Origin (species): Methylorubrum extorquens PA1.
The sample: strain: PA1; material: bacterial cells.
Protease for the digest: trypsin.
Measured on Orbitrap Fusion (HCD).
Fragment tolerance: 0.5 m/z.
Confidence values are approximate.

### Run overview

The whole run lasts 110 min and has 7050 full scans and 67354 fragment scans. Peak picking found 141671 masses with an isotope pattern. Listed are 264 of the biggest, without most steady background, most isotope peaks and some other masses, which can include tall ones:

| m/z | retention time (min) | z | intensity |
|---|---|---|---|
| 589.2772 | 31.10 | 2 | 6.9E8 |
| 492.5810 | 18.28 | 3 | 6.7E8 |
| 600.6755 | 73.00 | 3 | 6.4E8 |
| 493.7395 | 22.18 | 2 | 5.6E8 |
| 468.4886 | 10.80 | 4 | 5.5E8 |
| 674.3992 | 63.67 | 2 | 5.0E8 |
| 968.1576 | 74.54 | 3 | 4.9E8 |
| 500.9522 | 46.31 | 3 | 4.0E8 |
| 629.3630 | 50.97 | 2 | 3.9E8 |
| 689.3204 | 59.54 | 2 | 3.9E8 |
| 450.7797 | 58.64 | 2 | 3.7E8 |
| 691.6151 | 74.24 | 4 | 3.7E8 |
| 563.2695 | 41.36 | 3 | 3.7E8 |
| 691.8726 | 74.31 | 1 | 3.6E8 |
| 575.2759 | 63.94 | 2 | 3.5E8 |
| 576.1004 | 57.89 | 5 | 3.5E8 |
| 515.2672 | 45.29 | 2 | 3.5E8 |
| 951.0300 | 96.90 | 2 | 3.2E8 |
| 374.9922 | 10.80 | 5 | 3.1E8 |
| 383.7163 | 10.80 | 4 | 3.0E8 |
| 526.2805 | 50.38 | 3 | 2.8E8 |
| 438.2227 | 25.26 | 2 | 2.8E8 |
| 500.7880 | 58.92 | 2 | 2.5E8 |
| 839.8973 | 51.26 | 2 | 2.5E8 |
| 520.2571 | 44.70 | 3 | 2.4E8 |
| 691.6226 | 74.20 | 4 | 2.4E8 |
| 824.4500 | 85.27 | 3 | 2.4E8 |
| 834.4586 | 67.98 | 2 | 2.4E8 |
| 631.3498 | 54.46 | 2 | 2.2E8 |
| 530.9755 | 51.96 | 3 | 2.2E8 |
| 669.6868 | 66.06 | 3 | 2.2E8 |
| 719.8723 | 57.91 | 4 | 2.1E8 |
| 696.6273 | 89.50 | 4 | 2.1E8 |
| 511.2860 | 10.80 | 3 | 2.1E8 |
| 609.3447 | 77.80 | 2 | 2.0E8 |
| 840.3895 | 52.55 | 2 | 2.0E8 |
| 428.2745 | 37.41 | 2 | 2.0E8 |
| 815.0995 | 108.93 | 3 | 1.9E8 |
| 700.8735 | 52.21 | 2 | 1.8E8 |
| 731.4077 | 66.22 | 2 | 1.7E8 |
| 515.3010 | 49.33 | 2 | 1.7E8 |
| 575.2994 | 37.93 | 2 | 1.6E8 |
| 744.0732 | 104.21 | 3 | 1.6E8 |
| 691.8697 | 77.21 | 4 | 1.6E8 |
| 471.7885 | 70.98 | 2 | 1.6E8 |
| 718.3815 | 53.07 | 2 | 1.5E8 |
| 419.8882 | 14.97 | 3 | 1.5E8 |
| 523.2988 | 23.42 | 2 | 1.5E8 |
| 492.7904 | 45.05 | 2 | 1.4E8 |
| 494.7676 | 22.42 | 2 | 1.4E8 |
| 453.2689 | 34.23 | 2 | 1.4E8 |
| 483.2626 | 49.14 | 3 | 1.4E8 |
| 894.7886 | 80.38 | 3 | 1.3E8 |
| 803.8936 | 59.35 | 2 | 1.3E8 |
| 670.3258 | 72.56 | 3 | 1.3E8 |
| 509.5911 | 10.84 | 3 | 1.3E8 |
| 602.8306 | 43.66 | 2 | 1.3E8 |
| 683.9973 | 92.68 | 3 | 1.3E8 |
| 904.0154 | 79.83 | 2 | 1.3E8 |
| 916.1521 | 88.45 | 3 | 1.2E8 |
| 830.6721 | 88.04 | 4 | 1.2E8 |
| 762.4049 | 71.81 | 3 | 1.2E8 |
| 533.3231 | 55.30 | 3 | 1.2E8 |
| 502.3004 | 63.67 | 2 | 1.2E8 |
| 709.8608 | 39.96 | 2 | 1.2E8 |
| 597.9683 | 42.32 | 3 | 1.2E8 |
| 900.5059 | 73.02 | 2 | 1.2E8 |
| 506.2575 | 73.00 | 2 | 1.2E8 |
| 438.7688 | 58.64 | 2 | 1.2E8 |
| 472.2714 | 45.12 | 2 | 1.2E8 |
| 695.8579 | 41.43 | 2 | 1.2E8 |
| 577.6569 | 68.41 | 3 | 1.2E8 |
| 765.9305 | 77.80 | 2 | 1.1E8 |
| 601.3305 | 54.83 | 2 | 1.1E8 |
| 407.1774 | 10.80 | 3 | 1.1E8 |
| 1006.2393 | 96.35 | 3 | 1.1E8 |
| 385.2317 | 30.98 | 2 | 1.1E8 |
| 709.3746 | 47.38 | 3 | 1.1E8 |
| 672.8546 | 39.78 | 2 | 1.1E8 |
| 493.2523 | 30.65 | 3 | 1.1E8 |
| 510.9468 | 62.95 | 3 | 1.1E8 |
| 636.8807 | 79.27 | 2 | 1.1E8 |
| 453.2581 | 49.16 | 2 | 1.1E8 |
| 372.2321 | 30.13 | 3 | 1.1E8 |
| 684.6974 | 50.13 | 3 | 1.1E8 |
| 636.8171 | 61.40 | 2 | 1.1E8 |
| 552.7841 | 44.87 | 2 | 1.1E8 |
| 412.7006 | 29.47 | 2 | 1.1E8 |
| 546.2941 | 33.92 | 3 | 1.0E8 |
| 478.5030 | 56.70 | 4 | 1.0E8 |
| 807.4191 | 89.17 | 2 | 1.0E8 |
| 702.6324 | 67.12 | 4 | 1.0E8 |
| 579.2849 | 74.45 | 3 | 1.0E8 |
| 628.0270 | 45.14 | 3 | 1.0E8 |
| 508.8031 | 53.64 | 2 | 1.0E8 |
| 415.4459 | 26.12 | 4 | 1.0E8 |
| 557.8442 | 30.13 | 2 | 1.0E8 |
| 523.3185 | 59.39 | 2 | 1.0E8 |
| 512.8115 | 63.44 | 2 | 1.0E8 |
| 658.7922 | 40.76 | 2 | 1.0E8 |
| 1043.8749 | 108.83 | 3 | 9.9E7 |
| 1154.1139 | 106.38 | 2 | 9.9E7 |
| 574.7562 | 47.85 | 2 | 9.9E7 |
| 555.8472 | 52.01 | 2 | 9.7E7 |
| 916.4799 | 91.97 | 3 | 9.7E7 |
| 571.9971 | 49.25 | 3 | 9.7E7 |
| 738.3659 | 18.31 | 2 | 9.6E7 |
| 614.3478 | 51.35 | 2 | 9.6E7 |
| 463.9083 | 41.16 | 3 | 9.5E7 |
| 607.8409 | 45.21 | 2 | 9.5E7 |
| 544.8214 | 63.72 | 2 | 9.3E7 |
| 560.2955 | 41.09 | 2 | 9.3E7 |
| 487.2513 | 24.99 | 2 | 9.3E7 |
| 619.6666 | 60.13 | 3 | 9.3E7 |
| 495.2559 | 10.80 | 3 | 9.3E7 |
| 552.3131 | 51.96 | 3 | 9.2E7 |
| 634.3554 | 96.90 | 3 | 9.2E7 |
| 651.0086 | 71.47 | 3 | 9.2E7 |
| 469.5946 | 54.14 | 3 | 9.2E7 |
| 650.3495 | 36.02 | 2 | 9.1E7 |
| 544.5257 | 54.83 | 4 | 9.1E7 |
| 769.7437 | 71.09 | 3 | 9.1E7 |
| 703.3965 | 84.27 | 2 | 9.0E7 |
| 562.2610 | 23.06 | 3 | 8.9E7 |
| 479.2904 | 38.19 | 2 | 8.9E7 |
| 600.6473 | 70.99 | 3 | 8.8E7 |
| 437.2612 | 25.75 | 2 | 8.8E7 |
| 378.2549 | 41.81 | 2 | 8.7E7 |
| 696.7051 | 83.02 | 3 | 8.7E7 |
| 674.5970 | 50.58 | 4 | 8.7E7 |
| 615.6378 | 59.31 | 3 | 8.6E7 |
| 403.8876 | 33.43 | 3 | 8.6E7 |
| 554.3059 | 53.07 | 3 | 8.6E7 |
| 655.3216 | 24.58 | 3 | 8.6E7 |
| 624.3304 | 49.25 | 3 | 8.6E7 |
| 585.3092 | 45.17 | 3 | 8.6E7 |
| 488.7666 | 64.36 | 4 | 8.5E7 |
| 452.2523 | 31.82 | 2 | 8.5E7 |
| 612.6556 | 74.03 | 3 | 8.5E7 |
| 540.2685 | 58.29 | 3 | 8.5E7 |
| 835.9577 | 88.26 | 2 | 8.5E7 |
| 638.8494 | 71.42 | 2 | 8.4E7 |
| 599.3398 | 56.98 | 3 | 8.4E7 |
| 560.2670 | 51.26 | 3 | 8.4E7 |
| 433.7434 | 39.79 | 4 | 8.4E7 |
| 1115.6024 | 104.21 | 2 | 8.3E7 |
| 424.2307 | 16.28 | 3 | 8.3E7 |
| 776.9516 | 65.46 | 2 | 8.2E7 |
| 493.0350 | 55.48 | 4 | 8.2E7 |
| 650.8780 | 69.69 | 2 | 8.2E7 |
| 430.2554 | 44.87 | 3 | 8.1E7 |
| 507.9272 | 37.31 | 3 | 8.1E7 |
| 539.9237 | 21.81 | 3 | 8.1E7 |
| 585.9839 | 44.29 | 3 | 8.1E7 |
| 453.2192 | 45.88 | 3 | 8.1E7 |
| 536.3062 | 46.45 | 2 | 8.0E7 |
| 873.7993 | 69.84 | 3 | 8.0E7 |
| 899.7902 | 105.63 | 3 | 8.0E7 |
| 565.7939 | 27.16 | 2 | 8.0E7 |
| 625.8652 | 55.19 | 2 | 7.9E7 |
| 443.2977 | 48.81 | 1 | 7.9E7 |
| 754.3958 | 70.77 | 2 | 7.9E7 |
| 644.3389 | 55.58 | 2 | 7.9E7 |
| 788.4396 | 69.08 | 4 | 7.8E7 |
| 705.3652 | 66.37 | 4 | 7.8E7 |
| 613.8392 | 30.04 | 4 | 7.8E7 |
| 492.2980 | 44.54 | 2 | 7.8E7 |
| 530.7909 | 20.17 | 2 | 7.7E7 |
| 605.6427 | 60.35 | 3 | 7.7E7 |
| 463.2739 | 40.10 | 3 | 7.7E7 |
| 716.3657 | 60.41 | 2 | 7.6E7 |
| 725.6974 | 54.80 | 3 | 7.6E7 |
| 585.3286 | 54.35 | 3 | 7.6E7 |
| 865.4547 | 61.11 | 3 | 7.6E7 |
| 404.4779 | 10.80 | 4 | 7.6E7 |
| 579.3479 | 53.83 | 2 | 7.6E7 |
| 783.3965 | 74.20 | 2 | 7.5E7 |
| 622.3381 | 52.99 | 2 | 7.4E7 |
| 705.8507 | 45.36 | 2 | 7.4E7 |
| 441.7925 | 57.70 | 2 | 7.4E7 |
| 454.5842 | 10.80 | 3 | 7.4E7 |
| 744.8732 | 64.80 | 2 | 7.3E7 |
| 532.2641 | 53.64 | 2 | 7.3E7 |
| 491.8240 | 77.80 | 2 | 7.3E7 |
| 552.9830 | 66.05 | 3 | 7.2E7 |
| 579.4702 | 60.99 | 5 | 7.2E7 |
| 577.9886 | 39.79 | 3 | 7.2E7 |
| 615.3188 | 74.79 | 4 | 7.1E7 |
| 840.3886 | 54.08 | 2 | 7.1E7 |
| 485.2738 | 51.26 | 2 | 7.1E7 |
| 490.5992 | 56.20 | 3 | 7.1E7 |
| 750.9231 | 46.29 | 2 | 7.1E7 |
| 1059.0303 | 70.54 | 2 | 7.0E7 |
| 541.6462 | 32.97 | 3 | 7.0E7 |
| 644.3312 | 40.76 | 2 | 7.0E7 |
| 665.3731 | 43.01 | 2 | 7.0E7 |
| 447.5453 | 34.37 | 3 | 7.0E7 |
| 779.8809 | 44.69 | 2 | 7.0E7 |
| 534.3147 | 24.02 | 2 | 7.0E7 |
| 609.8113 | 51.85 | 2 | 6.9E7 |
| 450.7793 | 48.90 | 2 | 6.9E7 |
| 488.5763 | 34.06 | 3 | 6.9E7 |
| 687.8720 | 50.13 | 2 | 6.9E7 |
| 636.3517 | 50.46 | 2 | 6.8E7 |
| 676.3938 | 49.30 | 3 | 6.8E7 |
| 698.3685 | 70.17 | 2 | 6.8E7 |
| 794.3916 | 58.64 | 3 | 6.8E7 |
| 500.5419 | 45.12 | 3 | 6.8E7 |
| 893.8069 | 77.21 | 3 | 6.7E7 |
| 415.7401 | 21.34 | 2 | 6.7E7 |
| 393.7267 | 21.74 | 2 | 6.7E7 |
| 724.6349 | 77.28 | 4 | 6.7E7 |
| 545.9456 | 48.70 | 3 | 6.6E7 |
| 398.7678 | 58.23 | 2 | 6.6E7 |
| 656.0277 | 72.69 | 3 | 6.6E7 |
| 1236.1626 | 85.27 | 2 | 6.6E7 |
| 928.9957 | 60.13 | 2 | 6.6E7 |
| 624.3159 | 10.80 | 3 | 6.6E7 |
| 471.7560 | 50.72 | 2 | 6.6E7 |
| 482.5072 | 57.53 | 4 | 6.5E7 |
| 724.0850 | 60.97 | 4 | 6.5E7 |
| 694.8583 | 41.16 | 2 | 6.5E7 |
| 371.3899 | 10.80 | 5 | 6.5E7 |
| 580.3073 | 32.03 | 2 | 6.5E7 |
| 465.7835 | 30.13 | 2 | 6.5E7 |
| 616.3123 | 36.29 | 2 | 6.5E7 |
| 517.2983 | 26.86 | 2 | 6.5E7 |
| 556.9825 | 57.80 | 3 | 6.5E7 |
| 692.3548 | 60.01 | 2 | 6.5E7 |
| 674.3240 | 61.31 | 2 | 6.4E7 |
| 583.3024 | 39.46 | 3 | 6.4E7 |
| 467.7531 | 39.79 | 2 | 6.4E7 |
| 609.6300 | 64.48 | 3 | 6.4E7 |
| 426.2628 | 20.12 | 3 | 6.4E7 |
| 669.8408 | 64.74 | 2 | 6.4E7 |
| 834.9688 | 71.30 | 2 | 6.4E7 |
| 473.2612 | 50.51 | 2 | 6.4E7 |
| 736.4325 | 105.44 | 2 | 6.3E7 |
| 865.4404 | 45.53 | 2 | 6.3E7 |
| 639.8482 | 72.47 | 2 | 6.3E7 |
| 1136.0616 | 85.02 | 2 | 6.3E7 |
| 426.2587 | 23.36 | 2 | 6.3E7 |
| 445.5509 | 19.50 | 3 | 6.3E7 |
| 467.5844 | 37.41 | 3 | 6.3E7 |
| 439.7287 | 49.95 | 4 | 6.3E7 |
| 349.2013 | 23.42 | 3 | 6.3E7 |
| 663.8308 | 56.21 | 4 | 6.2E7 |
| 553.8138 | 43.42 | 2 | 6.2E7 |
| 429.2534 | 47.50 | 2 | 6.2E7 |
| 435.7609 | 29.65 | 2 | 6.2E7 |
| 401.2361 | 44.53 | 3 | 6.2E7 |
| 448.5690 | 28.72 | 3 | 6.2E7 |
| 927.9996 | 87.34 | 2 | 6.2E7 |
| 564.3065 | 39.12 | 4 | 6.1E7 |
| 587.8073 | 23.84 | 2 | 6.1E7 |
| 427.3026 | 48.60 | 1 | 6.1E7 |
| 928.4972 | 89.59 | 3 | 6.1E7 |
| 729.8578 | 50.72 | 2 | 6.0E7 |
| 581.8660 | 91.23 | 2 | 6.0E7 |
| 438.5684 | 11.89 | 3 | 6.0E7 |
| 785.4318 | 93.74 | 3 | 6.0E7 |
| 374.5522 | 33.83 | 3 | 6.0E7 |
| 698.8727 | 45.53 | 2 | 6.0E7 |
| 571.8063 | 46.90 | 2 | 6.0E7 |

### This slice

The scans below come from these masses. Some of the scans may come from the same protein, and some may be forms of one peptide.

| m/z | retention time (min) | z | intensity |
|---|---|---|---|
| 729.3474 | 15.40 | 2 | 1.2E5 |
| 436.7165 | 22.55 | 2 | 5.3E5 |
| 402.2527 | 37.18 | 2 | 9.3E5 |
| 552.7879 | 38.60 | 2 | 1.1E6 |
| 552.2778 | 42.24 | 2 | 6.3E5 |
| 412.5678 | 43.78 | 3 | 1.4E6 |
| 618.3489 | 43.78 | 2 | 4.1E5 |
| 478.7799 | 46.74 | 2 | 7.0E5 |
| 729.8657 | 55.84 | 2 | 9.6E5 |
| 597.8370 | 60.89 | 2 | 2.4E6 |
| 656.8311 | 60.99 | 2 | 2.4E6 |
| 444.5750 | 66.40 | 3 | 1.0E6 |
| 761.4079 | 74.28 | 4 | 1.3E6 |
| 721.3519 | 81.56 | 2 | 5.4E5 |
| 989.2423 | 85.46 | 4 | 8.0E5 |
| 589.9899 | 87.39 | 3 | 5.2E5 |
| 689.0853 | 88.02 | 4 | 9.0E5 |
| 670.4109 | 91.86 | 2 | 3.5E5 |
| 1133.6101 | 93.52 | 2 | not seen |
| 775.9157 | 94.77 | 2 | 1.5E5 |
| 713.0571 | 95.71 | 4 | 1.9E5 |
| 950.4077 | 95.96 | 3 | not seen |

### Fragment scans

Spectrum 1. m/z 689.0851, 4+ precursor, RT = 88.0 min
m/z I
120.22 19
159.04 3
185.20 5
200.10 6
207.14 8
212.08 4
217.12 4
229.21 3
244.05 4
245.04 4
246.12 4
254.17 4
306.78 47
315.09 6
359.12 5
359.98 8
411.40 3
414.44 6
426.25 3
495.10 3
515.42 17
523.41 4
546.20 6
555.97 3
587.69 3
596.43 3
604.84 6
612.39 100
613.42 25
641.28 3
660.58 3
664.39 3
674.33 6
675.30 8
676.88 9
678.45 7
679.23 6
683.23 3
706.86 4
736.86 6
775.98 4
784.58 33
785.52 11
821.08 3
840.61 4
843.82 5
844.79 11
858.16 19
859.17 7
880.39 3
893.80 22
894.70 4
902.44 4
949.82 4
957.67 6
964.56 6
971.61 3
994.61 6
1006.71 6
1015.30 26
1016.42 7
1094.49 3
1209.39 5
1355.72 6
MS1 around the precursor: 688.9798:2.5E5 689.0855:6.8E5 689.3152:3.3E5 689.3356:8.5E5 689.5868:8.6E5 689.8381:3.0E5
Fragment assignments: 515.42 y5; 612.39 y6 +P; 306.78 y6++; 840.61 y8 +DI; 546.20 b5; 604.84 b10++; 1355.72 b11 +F; 678.45 b11++; 784.58 b13++ +PD; 858.16 b14++ +F; 893.80 b15++ +A; 957.67 b16++ +Q; 1015.30 b17++ +D; 229.21 y2-NH3; 217.12 a2; 120.22 imm(F); 613.42 y6 13C
Interpretation: MLVDSHC(cam)HLDFPDFAQDIPGVIAR
Probability: 0.99
Protein: TatD family hydrolase (KEC54_23475, A0AAX3WCN9, Methylorubrum extorquens)

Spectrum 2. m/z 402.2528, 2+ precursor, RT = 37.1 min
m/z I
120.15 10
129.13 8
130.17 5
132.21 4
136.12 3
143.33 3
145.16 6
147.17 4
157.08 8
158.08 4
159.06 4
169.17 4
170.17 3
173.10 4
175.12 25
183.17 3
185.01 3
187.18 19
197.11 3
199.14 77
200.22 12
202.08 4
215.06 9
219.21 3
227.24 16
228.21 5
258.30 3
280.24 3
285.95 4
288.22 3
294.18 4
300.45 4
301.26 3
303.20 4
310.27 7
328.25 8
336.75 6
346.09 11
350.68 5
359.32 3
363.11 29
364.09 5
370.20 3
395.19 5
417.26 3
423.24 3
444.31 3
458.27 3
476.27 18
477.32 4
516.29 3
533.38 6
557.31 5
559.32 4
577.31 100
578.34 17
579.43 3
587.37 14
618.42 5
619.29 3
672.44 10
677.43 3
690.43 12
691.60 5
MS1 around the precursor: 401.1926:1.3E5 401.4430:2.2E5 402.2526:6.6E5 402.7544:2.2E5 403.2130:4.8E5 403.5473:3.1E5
Fragment assignments: 175.12 y1 +R; 363.11 y3 +ST; 476.27 y4 +I; 577.31 y5 +T; 690.43 y6 +L; 227.24 b2 +LL; 328.25 b3 +T; 157.08 y1-H2O; 458.27 y4-H2O; 559.32 y5-H2O; 672.44 y6-H2O; 310.27 b3-H2O; 423.24 b4-H2O; 199.14 a2; 346.09 y3-NH3 or y6++; 364.09 y3 13C; 477.32 y4 13C; 578.34 y5 13C; 691.60 y6 13C
Interpretation: LLTISTR
Probability: 0.99
Protein: TatD family hydrolase (KEC54_23475, A0AAX3WCN9, Methylorubrum extorquens)

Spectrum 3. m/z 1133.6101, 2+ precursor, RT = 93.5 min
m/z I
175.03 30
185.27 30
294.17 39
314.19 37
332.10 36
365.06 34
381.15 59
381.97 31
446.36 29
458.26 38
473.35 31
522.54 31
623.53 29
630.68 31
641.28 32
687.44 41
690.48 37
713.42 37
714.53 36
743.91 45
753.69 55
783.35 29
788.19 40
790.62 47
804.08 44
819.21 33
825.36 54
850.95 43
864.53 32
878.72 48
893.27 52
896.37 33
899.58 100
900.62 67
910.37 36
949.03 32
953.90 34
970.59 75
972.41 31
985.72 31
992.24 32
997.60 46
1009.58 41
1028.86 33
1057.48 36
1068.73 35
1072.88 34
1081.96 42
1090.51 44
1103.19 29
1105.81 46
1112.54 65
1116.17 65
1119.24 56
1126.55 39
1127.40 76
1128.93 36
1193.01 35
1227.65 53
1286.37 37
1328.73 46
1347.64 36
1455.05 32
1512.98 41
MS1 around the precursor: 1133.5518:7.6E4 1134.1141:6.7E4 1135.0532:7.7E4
Fragment assignments: 175.03 y1 +R; 687.44 y6; 899.58 y8 +PD; 970.59 y9 +A; 1227.65 y12 +GTV; 1328.73 y13 +T; 1512.98 y15 +AL; 185.27 b2 +LA; 314.19 b3 +E; 641.28 b6 +MPV; 623.53 b6-H2O; 900.62 y8 13C
Interpretation: LAEMPVIALTGTVAPDAIEQAR
Probability: 0.99
Protein: Chemotaxis protein CheA (KEC54_08825, A0AAX3WJD4, Methylorubrum extorquens)

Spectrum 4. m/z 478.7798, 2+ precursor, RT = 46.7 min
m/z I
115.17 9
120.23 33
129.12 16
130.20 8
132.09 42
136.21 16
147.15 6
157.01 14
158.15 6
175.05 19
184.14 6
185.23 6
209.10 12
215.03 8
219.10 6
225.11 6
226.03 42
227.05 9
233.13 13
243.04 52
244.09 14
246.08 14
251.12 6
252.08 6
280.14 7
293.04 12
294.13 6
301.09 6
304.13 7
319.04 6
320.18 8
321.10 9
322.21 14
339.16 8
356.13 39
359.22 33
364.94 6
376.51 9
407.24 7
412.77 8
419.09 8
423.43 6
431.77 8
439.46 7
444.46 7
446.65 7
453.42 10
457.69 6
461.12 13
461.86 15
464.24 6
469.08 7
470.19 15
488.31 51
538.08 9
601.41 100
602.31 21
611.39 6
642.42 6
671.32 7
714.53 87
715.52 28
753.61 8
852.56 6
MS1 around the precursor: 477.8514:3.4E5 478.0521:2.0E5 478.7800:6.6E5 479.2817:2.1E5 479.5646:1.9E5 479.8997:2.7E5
Fragment assignments: 175.05 y1 +R; 246.08 y2 +A; 359.22 y3 +I; 488.31 y4 +E; 601.41 y5 +L; 714.53 y6 +L; 243.04 b2 +NQ; 356.13 b3 +L; 157.01 y1-H2O; 225.11 b2-H2O; 226.03 b2-NH3; 339.16 b3-NH3; 215.03 a2; 602.31 y5 13C; 715.52 y6 13C
Interpretation: NQLLEIAR
Probability: 0.99
Protein: Chemotaxis protein CheA (KEC54_08825, A0AAX3WJD4, Methylorubrum extorquens)

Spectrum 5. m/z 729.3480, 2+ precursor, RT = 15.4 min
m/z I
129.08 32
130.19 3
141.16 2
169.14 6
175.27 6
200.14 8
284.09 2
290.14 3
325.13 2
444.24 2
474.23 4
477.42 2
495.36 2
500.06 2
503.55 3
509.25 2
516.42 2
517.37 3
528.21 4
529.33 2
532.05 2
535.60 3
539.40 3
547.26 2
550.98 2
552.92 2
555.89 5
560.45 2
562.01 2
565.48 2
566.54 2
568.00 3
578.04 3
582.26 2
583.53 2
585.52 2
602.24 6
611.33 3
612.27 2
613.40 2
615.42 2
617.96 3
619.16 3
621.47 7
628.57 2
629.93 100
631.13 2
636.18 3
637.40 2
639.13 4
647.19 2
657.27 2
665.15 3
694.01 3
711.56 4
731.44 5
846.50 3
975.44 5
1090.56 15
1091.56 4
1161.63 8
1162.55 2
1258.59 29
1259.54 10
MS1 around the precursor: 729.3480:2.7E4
Fragment assignments: 175.27 y1 +R; 290.14 y2 +D; 474.23 y4 +AI; 602.24 y5 +Q; 731.44 y6 +E; 846.50 y7 +D; 975.44 y8 +E; 1090.56 y9 +D; 1161.63 y10 +A; 1258.59 y11 +P; 629.93 y11++; 694.01 y12++ +K; 200.14 b2 +AK; 1091.56 y9 13C; 1162.55 y10 13C; 1259.54 y11 13C
Interpretation: AKPADEDEQAIDR
Probability: 0.99
Protein: Uncharacterized protein (KEC54_23535, A0A1P8QP89, Methylorubrum extorquens)

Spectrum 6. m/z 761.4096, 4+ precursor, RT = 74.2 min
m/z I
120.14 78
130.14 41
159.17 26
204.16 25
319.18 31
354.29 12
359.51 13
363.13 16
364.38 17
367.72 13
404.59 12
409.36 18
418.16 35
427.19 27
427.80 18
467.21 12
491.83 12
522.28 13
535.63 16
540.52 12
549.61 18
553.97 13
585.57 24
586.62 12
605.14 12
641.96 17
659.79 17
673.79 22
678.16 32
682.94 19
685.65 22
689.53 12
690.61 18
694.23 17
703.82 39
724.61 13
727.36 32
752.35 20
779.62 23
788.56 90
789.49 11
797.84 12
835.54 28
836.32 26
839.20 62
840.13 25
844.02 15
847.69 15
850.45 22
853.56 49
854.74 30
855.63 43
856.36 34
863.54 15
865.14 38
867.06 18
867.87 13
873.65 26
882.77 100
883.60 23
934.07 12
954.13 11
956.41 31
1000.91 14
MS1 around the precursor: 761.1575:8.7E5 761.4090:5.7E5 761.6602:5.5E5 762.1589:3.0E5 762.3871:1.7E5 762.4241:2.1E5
Fragment assignments: none
Interpretation: unassigned

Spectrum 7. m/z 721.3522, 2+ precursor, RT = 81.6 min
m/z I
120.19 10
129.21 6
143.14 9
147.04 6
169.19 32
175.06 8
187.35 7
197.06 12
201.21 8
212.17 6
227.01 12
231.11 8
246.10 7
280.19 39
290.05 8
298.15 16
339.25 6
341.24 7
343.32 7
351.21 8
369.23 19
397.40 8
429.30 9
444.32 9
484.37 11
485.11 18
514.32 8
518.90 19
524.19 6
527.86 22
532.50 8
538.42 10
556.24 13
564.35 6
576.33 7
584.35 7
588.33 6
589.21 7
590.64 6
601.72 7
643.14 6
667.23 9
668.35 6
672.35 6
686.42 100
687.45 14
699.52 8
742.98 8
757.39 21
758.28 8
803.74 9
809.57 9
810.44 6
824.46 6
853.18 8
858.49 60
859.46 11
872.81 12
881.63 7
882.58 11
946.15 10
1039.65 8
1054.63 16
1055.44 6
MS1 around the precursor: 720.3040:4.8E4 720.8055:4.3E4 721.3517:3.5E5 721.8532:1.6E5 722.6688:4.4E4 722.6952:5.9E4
Fragment assignments: 175.06 y1 +R; 290.05 y2 +D; 589.21 y5 +GLE; 686.42 y6 +P; 757.39 y7 +A; 858.49 y8 +T; 1054.63 y10 +PV; 527.86 y10++; 485.11 b4; 584.35 b5 +V; 514.32 y4-H2O; 518.90 y10-H2O++; 231.11 a2; 556.24 a5; 120.19 imm(F); 687.45 y6 13C; 758.28 y7 13C; 859.46 y8 13C; 1055.44 y10 13C
Interpretation: (pyro)-QFEPVTAPGLEDR
Probability: 0.99
Protein: Uncharacterized protein (KEC54_23535, A0A1P8QP89, Methylorubrum extorquens)

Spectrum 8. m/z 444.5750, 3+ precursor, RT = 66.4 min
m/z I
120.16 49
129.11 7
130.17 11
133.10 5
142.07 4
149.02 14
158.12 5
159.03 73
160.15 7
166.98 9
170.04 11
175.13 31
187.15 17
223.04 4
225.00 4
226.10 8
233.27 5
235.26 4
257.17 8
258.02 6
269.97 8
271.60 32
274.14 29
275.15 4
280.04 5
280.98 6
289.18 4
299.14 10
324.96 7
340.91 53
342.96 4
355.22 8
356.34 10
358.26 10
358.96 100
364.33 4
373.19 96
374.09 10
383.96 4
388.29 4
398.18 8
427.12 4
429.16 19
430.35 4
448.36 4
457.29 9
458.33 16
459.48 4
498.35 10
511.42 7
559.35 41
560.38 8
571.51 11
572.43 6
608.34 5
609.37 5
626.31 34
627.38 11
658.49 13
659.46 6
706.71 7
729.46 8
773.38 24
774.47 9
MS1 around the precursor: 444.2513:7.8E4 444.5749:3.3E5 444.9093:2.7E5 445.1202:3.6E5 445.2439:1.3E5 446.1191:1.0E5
Fragment assignments: 175.13 y1 +R; 274.14 y2 +V; 373.19 y3 +V; 187.15 y3++; 559.35 y4 +W; 226.10 b2 +KP; 142.07 b3++ +G; 398.18 b4 +D; 511.42 b5 +I; 626.31 b6 +D; 773.38 b7 +F; 158.12 y1-NH3; 257.17 y2-NH3; 355.22 y3-H2O; 608.34 b6-H2O; 120.16 imm(F); 159.03 imm(W); 374.09 y3 13C; 560.38 y4 13C; 627.38 b6 13C; 774.47 b7 13C
Interpretation: KPGDIDFWVVR
Probability: 0.99
Protein: D-malate dehydrogenase [decarboxylating] (ttuC, A0A2N9AIL6, Methylorubrum extorquens)

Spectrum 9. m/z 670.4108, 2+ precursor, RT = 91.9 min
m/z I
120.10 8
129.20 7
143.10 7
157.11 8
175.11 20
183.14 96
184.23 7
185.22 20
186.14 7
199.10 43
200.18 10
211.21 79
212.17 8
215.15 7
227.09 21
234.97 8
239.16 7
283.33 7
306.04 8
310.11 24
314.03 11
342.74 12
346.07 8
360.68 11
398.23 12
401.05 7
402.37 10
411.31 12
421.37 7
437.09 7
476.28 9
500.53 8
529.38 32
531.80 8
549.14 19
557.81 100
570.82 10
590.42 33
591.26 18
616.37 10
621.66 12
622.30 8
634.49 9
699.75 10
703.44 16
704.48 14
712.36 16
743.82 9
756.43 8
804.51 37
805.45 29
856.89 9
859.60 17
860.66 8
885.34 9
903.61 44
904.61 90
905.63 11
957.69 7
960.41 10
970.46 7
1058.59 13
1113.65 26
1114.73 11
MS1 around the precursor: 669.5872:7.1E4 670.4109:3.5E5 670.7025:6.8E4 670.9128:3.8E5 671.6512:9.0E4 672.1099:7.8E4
Fragment assignments: 175.11 y1 +R; 476.28 y4 +GLM; 590.42 y5 +N; 703.44 y6 +L; 804.51 y7 +T; 903.61 y8 +V; 1113.65 y10 +PI; 557.81 y10++; 227.09 b2 +LL; 157.11 y1-H2O; 904.61 b9-NH3; 199.10 a2; 905.63 b9-NH3 13C; 1114.73 y10 13C
Interpretation: LLPIVTLNGLMR
Probability: 0.99
Protein: Chemotaxis protein CheA (KEC54_08825, A0AAX3WJD4, Methylorubrum extorquens)

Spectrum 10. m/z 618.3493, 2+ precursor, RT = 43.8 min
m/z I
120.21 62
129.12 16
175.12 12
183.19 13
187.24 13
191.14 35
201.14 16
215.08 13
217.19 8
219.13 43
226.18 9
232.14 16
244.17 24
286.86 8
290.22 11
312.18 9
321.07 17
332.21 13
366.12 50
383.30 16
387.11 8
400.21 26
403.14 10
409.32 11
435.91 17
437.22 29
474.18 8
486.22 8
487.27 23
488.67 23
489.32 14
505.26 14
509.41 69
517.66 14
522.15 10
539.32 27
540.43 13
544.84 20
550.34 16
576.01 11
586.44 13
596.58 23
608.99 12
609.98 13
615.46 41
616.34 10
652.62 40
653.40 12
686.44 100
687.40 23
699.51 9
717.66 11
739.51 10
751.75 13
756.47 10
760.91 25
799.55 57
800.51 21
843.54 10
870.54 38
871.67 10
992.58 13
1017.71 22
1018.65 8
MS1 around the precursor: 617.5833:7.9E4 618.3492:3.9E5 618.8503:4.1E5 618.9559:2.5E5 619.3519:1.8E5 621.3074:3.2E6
Fragment assignments: 244.17 y2 +PK; 400.21 y3 +R; 487.27 y4 +S; 615.46 y5 +Q; 686.44 y6 +A; 799.55 y7 +L; 870.54 y8 +A; 435.91 y8++; 1017.71 y9 +F; 509.41 y9++; 544.84 y10++ +A; 219.13 b2 +FA; 366.12 b3 +F; 437.22 b4 +A; 550.34 b5 +L; 992.58 b9; 129.12 y1-H2O; 226.18 y2-H2O; 383.30 y3-NH3; 201.14 b2-H2O; 191.14 a2; 409.32 a4; 616.34 y5 13C; 687.40 y6 13C; 800.51 y7 13C; 871.67 y8 13C; 1018.65 y9 13C
Interpretation: FAFALAQSRPK
Probability: 0.99
Protein: D-malate dehydrogenase [decarboxylating] (ttuC, A0A2N9AIL6, Methylorubrum extorquens)

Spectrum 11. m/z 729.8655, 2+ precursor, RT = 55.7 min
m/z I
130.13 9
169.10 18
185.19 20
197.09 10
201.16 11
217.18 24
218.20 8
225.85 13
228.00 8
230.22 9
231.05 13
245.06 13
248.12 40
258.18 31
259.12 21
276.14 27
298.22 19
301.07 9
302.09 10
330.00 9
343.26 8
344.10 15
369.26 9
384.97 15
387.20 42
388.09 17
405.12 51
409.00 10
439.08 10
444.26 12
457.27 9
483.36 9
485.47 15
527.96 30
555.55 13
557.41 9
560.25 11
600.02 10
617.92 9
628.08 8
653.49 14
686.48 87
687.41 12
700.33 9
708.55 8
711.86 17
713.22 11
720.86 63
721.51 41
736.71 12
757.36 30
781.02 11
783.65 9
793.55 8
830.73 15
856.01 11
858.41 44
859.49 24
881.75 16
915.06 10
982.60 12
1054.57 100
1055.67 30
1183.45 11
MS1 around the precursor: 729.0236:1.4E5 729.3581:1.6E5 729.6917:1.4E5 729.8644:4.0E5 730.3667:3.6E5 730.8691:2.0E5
Against scan 7, the neutral mass is about 17.03 Da heavier. Shared peaks include scan 7's y6, y7, y8, y10 and y10++.
Fragment assignments: 686.48 y6; 757.36 y7 +A; 858.41 y8 +T; 1054.57 y10 +PV; 527.96 y10++; 1183.45 y11 +E; 276.14 b2 +QF; 405.12 b3 +E; 258.18 b2-H2O; 387.20 b3-H2O; 248.12 a2; 720.86 parent-H2O++; 687.41 y6 13C; 859.49 y8 13C; 1055.67 y10 13C
Interpretation: QFEPVTAPGLEDR
Probability: 0.90
Protein: Uncharacterized protein (KEC54_23535, A0A1P8QP89, Methylorubrum extorquens)

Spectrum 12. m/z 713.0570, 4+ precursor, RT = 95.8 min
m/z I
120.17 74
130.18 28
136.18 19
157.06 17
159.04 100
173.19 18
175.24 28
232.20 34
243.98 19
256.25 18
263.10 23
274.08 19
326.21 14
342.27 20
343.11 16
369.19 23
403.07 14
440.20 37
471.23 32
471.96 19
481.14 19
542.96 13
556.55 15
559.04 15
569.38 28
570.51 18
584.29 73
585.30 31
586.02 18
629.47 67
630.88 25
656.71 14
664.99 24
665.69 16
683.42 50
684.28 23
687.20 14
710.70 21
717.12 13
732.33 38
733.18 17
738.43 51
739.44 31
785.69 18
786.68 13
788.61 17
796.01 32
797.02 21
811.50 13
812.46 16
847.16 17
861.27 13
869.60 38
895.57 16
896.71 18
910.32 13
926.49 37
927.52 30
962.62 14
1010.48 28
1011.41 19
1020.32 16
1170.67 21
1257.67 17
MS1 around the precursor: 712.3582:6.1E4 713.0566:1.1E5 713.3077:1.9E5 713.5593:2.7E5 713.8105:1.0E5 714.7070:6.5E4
Fragment assignments: 175.24 y1 +R; 232.20 y2 +G; 369.19 y3 +H; 440.20 y4 +A; 569.38 y5 +E; 732.33 y6 +Y; 895.57 y7 +Y; 1010.48 y8 +D; 586.02 y9++ +C(cam); 1257.67 y10 +S; 629.47 y10++; 664.99 y11++ +A; 738.43 y12++ +F; 796.01 y13++ +D; 869.60 y14++ +F; 962.62 y15++ +W; 1020.32 y16++ +D; 471.23 b4; 584.29 b5 +I; 683.42 b6 +V; 811.50 b7 +Q; 926.49 b8 +D; 342.27 b3 or b6++; 120.17 imm(F); 136.18 imm(Y); 159.04 imm(W); 585.30 b5 13C; 684.28 b6 13C; 733.18 y6 13C; 1011.41 y8 13C
Interpretation: HGFEIVQDWFDFASC(cam)DYYEAHGR
Probability: 0.99
Protein: D-malate dehydrogenase [decarboxylating] (ttuC, A0A2N9AIL6, Methylorubrum extorquens)

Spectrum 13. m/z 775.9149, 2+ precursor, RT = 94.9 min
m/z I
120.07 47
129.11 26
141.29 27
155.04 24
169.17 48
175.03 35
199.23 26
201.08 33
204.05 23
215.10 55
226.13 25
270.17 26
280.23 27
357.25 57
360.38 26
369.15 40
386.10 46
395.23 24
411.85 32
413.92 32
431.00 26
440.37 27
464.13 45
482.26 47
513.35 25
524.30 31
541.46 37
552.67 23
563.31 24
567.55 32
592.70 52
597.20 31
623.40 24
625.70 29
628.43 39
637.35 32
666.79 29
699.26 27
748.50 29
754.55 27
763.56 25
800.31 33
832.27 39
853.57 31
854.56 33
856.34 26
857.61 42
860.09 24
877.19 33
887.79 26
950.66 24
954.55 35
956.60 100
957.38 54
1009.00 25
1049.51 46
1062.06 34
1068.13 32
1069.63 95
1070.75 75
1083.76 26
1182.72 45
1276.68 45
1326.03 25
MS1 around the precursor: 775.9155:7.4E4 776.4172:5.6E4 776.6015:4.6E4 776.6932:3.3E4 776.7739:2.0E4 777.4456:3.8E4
Fragment assignments: 175.03 y1 +R; 857.61 y7; 956.60 y8 +V; 1069.63 y9 +L; 1182.72 y10 +L; 169.17 b2 +AP; 369.15 b4 +SL; 482.26 b5 +L; 141.29 a2; 120.07 imm(F); 1070.75 y9 13C
Interpretation: APSLLLVDDSAFFR
Probability: 0.90
Protein: Chemotaxis protein CheA (KEC54_08825, A0AAX3WJD4, Methylorubrum extorquens)

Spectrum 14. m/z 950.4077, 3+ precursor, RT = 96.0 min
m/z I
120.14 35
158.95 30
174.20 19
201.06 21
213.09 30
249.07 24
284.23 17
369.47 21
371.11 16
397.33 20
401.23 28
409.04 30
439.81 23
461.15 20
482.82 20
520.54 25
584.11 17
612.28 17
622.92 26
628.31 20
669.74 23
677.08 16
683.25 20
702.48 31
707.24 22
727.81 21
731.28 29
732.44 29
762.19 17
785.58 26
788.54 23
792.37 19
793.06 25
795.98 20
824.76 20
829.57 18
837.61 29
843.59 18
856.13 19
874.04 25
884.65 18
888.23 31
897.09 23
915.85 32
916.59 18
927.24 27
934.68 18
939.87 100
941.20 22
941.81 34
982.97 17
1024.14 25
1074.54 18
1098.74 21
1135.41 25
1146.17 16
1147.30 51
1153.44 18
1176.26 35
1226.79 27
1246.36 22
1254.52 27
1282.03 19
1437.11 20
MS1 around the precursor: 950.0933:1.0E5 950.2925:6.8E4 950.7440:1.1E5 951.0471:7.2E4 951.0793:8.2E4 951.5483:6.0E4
Same neutral mass as scan 12, at another charge and at about the same time. Shared peaks include scan 12's b5, b6, y6 and y13++.
Fragment assignments: 732.44 y6; 795.98 y13++; 1254.52 y20++; 584.11 b5; 683.25 b6 +V; 1153.44 y9-NH3; 120.14 imm(F); 158.95 imm(W)
Interpretation: HGFEIVQDWFDFASC(cam)DYYEAHGR
Probability: 0.90
Protein: D-malate dehydrogenase [decarboxylating] (ttuC, A0A2N9AIL6, Methylorubrum extorquens)

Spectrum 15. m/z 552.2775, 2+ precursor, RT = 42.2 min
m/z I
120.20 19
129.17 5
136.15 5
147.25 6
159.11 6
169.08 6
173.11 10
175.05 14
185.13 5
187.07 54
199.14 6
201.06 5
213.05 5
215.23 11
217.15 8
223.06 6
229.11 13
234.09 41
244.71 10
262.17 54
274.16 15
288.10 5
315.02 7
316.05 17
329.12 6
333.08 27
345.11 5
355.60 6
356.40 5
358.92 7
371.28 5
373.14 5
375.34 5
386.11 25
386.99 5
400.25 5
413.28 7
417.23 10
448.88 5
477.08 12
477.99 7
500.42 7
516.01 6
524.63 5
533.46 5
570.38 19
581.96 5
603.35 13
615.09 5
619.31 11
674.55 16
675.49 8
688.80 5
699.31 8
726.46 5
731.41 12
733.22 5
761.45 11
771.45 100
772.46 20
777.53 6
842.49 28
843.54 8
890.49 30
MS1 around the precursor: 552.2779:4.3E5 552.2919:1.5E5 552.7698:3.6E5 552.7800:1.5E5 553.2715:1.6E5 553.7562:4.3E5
Fragment assignments: 175.05 y1 +R; 417.23 y3 +IE; 603.35 y5 +AD; 771.45 y7 +PA; 842.49 y8 +A; 262.17 b2 +NF; 333.08 b3 +A; 400.25 y3-NH3; 316.05 b3-NH3; 413.28 b4-NH3; 234.09 a2; 120.20 imm(F); 772.46 y7 13C; 843.54 y8 13C
Interpretation: NFAPAADIER
Probability: 0.99
Protein: Chemotaxis protein CheA (KEC54_08825, A0AAX3WJD4, Methylorubrum extorquens)

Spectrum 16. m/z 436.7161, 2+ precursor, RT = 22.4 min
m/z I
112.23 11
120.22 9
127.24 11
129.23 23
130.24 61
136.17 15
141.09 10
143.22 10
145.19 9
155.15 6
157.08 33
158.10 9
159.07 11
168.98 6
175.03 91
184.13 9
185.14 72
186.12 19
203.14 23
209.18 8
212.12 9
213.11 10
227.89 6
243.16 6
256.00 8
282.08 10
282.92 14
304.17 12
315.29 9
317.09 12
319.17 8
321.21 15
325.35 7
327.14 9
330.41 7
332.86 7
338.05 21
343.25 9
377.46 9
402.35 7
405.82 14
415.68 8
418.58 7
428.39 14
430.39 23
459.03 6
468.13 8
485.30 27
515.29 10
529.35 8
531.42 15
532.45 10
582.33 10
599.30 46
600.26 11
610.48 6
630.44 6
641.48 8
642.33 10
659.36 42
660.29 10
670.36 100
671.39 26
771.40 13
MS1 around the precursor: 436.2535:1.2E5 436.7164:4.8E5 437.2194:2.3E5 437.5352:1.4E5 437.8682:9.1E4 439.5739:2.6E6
Fragment assignments: 485.30 y3 +FYR; 599.30 y4 +N; 670.36 y5 +A; 771.40 y6 +T; 203.14 b2 +TT; 157.08 y1-H2O; 321.21 y2-NH3; 582.33 y4-NH3; 185.14 b2-H2O; 256.00 b3-H2O; 175.03 a2 or y1; 120.22 imm(F); 136.17 imm(Y); 600.26 y4 13C; 671.39 y5 13C
Interpretation: TTANFYR
Probability: 0.99
Protein: TatD family hydrolase (KEC54_23475, A0AAX3WCN9, Methylorubrum extorquens)

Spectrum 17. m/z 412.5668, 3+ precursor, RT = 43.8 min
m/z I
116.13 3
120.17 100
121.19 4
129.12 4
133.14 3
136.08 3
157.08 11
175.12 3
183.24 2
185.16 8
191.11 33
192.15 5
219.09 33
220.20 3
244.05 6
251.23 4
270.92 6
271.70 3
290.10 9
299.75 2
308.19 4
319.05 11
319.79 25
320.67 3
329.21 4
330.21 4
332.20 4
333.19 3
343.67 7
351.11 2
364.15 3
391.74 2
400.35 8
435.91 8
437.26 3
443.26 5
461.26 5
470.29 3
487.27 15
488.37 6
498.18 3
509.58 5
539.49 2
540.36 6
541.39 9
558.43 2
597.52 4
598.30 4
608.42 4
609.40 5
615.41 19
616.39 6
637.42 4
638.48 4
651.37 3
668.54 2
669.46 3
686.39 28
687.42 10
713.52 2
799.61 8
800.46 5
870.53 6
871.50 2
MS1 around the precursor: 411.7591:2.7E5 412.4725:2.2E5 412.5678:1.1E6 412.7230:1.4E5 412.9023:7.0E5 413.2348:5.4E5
Same neutral mass as scan 10, in a different charge state and at about the same time. Recurring here: that scan's b2, b4, y4, y5, y6, y7, y8 and y8++.
Fragment assignments: 487.27 y4; 615.41 y5 +Q; 308.19 y5++; 686.39 y6 +A; 343.67 y6++; 799.61 y7 +L; 870.53 y8 +A; 435.91 y8++; 219.09 b2 +FA; 437.26 b4 +FA; 129.12 y1-H2O; 470.29 y4-NH3; 191.11 a2; 120.17 imm(F); 488.37 y4 13C; 616.39 y5 13C; 687.42 y6 13C; 800.46 y7 13C; 871.50 y8 13C
Interpretation: FAFALAQSRPK
Probability: 0.99
Protein: D-malate dehydrogenase [decarboxylating] (ttuC, A0A2N9AIL6, Methylorubrum extorquens)

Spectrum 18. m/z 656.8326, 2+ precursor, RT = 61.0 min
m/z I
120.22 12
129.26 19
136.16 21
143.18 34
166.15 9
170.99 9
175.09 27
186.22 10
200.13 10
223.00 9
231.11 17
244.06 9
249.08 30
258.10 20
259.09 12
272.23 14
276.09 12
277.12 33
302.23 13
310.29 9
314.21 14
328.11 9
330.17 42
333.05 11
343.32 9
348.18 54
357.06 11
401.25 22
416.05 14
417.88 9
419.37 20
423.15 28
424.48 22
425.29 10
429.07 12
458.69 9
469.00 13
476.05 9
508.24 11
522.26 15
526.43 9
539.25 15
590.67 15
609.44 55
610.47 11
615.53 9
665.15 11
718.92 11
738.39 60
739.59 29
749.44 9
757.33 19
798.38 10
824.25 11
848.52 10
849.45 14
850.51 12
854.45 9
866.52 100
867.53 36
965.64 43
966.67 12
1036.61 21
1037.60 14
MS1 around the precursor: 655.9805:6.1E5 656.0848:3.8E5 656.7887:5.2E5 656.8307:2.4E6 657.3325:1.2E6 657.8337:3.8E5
Fragment assignments: 175.09 y1 +R; 276.09 y2 +T; 423.15 y3 +F; 522.26 y4 +V; 609.44 y5 +S; 738.39 y6 +E; 866.52 y7 +Q; 965.64 y8 +V; 1036.61 y9 +A; 277.12 b2 +EF; 348.18 b3 +A; 849.45 y7-NH3; 330.17 b3-H2O; 249.08 a2; 120.22 imm(F); 610.47 y5 13C; 867.53 y7 13C; 966.67 y8 13C
Interpretation: EFAVQESVFTR
Probability: 0.99
Protein: D-malate dehydrogenase [decarboxylating] (ttuC, A0A2N9AIL6, Methylorubrum extorquens)

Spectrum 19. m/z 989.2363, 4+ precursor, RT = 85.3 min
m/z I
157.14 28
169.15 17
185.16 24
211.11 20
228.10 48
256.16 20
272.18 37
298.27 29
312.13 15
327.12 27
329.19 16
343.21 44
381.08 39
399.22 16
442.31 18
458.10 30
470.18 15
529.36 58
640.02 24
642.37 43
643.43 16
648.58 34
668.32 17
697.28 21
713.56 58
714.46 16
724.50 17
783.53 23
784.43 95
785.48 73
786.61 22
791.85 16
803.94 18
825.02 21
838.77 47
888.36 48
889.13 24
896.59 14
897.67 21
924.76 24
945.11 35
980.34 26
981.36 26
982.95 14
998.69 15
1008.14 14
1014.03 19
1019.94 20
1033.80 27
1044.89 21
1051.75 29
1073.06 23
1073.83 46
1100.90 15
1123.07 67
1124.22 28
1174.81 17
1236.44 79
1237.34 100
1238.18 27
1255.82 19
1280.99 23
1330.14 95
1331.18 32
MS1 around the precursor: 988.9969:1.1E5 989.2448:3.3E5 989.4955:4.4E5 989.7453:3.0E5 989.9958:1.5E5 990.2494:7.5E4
Fragment assignments: 272.18 y2 +PR; 343.21 y3 +A; 458.10 y4 +D; 529.36 y5 +A; 784.43 y8 +AAL; 897.67 y9 +I; 648.58 y13++; 803.94 y16++ +PDV; 185.16 b2 +AL; 256.16 b3 +A; 1174.81 b23++; 783.53 b23+++; 1280.99 b25++ +PD; 1330.14 b26++ +V; 1019.94 b30+++; 228.10 a3; 157.14 a2 or y1-H2O; 642.37 y6 or b7; 713.56 y7 or b8
Interpretation: ALAEAN(deam)AAVWYTVGTHPHGAAEEPDVPAETIAALADAPR
Probability: 0.60
Protein: TatD family hydrolase (KEC54_23475, A0AAX3WCN9, Methylorubrum extorquens), if the peptide is right

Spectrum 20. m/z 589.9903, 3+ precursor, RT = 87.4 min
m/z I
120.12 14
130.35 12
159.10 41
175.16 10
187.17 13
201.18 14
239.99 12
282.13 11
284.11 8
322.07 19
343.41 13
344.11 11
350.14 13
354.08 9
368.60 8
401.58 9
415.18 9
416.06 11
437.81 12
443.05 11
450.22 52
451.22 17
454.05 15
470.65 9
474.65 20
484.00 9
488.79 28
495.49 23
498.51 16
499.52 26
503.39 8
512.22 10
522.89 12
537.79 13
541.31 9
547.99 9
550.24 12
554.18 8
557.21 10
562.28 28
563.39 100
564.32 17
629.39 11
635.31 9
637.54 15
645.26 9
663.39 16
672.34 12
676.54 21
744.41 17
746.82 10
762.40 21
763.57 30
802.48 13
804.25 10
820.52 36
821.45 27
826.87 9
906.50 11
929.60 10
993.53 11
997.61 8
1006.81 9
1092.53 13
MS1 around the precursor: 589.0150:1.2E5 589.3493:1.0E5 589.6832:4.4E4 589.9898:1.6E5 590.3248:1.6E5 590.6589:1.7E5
Fragment assignments: 175.16 y1 +R; 322.07 y2 +F; 450.22 y3 +Q; 563.39 y4 +I; 676.54 y5 +L; 763.57 y6 +S; 820.52 y7 +G; 562.28 b5; 762.40 b7 +SL; 503.39 b9++ +WG; 1092.53 b10 +S; 744.41 b7-H2O; 537.79 b10-H2O++; 284.11 a3; 120.12 imm(F); 159.10 imm(W); 451.22 y3 13C; 564.32 y4 13C
Interpretation: VPDHISLWGSLIQFR
Probability: 0.99
Protein: D-malate dehydrogenase [decarboxylating] (ttuC, A0A2N9AIL6, Methylorubrum extorquens)

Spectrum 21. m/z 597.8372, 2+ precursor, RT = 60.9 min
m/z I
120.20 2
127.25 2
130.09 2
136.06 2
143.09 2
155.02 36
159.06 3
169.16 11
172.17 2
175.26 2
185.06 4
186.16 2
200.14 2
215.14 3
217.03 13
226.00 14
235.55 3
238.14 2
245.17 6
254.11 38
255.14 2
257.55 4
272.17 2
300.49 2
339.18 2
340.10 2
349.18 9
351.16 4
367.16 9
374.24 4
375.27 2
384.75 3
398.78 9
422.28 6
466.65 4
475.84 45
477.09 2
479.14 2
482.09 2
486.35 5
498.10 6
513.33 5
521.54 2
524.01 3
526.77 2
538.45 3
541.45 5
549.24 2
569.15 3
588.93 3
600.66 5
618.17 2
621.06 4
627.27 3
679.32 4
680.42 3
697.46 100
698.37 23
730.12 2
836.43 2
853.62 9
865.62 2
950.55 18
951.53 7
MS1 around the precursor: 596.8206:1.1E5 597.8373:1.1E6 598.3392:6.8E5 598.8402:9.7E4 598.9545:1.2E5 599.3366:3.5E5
Fragment assignments: 513.33 y5; 697.46 y7 +PS; 349.18 y7++; 398.78 y8++ +V; 853.62 y9 +G; 950.55 y10 +P; 475.84 y10++; 541.45 y11++ +M; 245.17 b2 +LM; 215.14 y2-NH3; 679.32 y7-H2O; 836.43 y9-NH3; 217.03 a2; 588.93 parent-H2O++; 698.37 y7 13C; 951.53 y10 13C
Interpretation: LMPGVPSPLAGR
Probability: 0.99
Protein: D-malate dehydrogenase [decarboxylating] (ttuC, A0A2N9AIL6, Methylorubrum extorquens)

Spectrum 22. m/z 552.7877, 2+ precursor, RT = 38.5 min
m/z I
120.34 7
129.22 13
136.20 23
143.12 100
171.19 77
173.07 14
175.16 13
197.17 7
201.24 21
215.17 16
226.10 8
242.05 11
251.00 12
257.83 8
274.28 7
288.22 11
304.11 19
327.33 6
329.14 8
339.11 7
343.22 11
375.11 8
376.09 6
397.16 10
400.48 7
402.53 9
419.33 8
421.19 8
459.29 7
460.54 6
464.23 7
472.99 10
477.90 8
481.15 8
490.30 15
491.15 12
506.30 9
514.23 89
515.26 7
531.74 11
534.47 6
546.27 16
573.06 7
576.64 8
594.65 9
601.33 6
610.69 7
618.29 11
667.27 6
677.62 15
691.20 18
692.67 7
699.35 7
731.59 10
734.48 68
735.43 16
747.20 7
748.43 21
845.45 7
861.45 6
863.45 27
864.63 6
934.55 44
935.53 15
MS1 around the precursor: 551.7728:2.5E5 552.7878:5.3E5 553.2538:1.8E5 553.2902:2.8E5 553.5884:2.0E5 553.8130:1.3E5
Fragment assignments: 175.16 y1 +R; 288.22 y2 +I; 514.23 y4 +PE; 734.48 y6 +GY; 863.45 y7 +E; 934.55 y8 +A; 171.19 b2 +AV; 242.05 b3 +A; 845.45 y7-H2O; 143.12 a2; 343.22 a4; 136.20 imm(Y); 515.26 y4 13C; 735.43 y6 13C; 864.63 y7 13C; 935.53 y8 13C
Interpretation: AVAEGYPEIR
Probability: 0.99
Protein: a variant or close relative of D-malate dehydrogenase [decarboxylating] (ttuC, A0A2N9AIL6, Methylorubrum extorquens)

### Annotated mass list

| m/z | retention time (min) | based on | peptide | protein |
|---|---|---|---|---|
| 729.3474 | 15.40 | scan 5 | AKPADEDEQAIDR | Uncharacterized protein (A0A1P8QP89) |
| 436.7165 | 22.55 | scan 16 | TTANFYR | TatD family hydrolase (A0AAX3WCN9) |
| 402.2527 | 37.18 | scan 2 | LLTISTR | TatD family hydrolase (A0AAX3WCN9) |
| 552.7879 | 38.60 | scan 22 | AVAEGYPEIR | a variant or close relative of ttuC |
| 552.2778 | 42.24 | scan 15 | NFAPAADIER | Chemotaxis protein CheA (A0AAX3WJD4) |
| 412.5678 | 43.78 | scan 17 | FAFALAQSRPK | ttuC |
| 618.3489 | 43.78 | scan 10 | FAFALAQSRPK | ttuC |
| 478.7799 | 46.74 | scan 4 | NQLLEIAR | Chemotaxis protein CheA (A0AAX3WJD4) |
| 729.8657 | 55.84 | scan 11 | QFEPVTAPGLEDR | Uncharacterized protein (A0A1P8QP89) |
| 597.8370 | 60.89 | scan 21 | LMPGVPSPLAGR | ttuC |
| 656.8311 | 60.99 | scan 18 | EFAVQESVFTR | ttuC |
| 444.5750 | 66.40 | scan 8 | KPGDIDFWVVR | ttuC |
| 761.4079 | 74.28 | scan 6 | unknown | - |
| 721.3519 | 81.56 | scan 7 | (pyro)-QFEPVTAPGLEDR | Uncharacterized protein (A0A1P8QP89) |
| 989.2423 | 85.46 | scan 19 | ALAEAN(deam)AAVWYTVGTHPHGAAEEPDVPAETIAALADAPR (uncertain) | TatD family hydrolase (A0AAX3WCN9), if the peptide is right |
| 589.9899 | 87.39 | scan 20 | VPDHISLWGSLIQFR | ttuC |
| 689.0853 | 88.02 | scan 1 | MLVDSHC(cam)HLDFPDFAQDIPGVIAR | TatD family hydrolase (A0AAX3WCN9) |
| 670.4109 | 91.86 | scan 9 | LLPIVTLNGLMR | Chemotaxis protein CheA (A0AAX3WJD4) |
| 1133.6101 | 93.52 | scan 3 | LAEMPVIALTGTVAPDAIEQAR | Chemotaxis protein CheA (A0AAX3WJD4) |
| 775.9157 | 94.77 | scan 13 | APSLLLVDDSAFFR | Chemotaxis protein CheA (A0AAX3WJD4) |
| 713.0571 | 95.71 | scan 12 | HGFEIVQDWFDFASC(cam)DYYEAHGR | ttuC |
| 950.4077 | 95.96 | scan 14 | HGFEIVQDWFDFASC(cam)DYYEAHGR | ttuC |

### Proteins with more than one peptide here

- Scans 1, 2 and 16: 3 peptides of TatD family hydrolase (KEC54_23475, A0AAX3WCN9, Methylorubrum extorquens). These scans cover residues 1-24, 33-39 and 246-252 of its 265 residues. Scan 19 may belong here too.
- Scans 3, 4, 9, 13 and 15: 5 peptides of Chemotaxis protein CheA (KEC54_08825, A0AAX3WJD4, Methylorubrum extorquens). These scans cover residues 253-260, 402-411, 531-542, 784-797 and 858-879 of its 915 residues.
- Scans 5, 7 and 11: 2 peptides of Uncharacterized protein (KEC54_23535, A0A1P8QP89, Methylorubrum extorquens). These scans cover residues 2-14 and 89-101 of its 129 residues.
- Scans 8, 10, 12, 14, 17, 18, 20, 21 and 22: 7 peptides of D-malate dehydrogenase [decarboxylating] (ttuC, A0A2N9AIL6, Methylorubrum extorquens) or of its close relatives.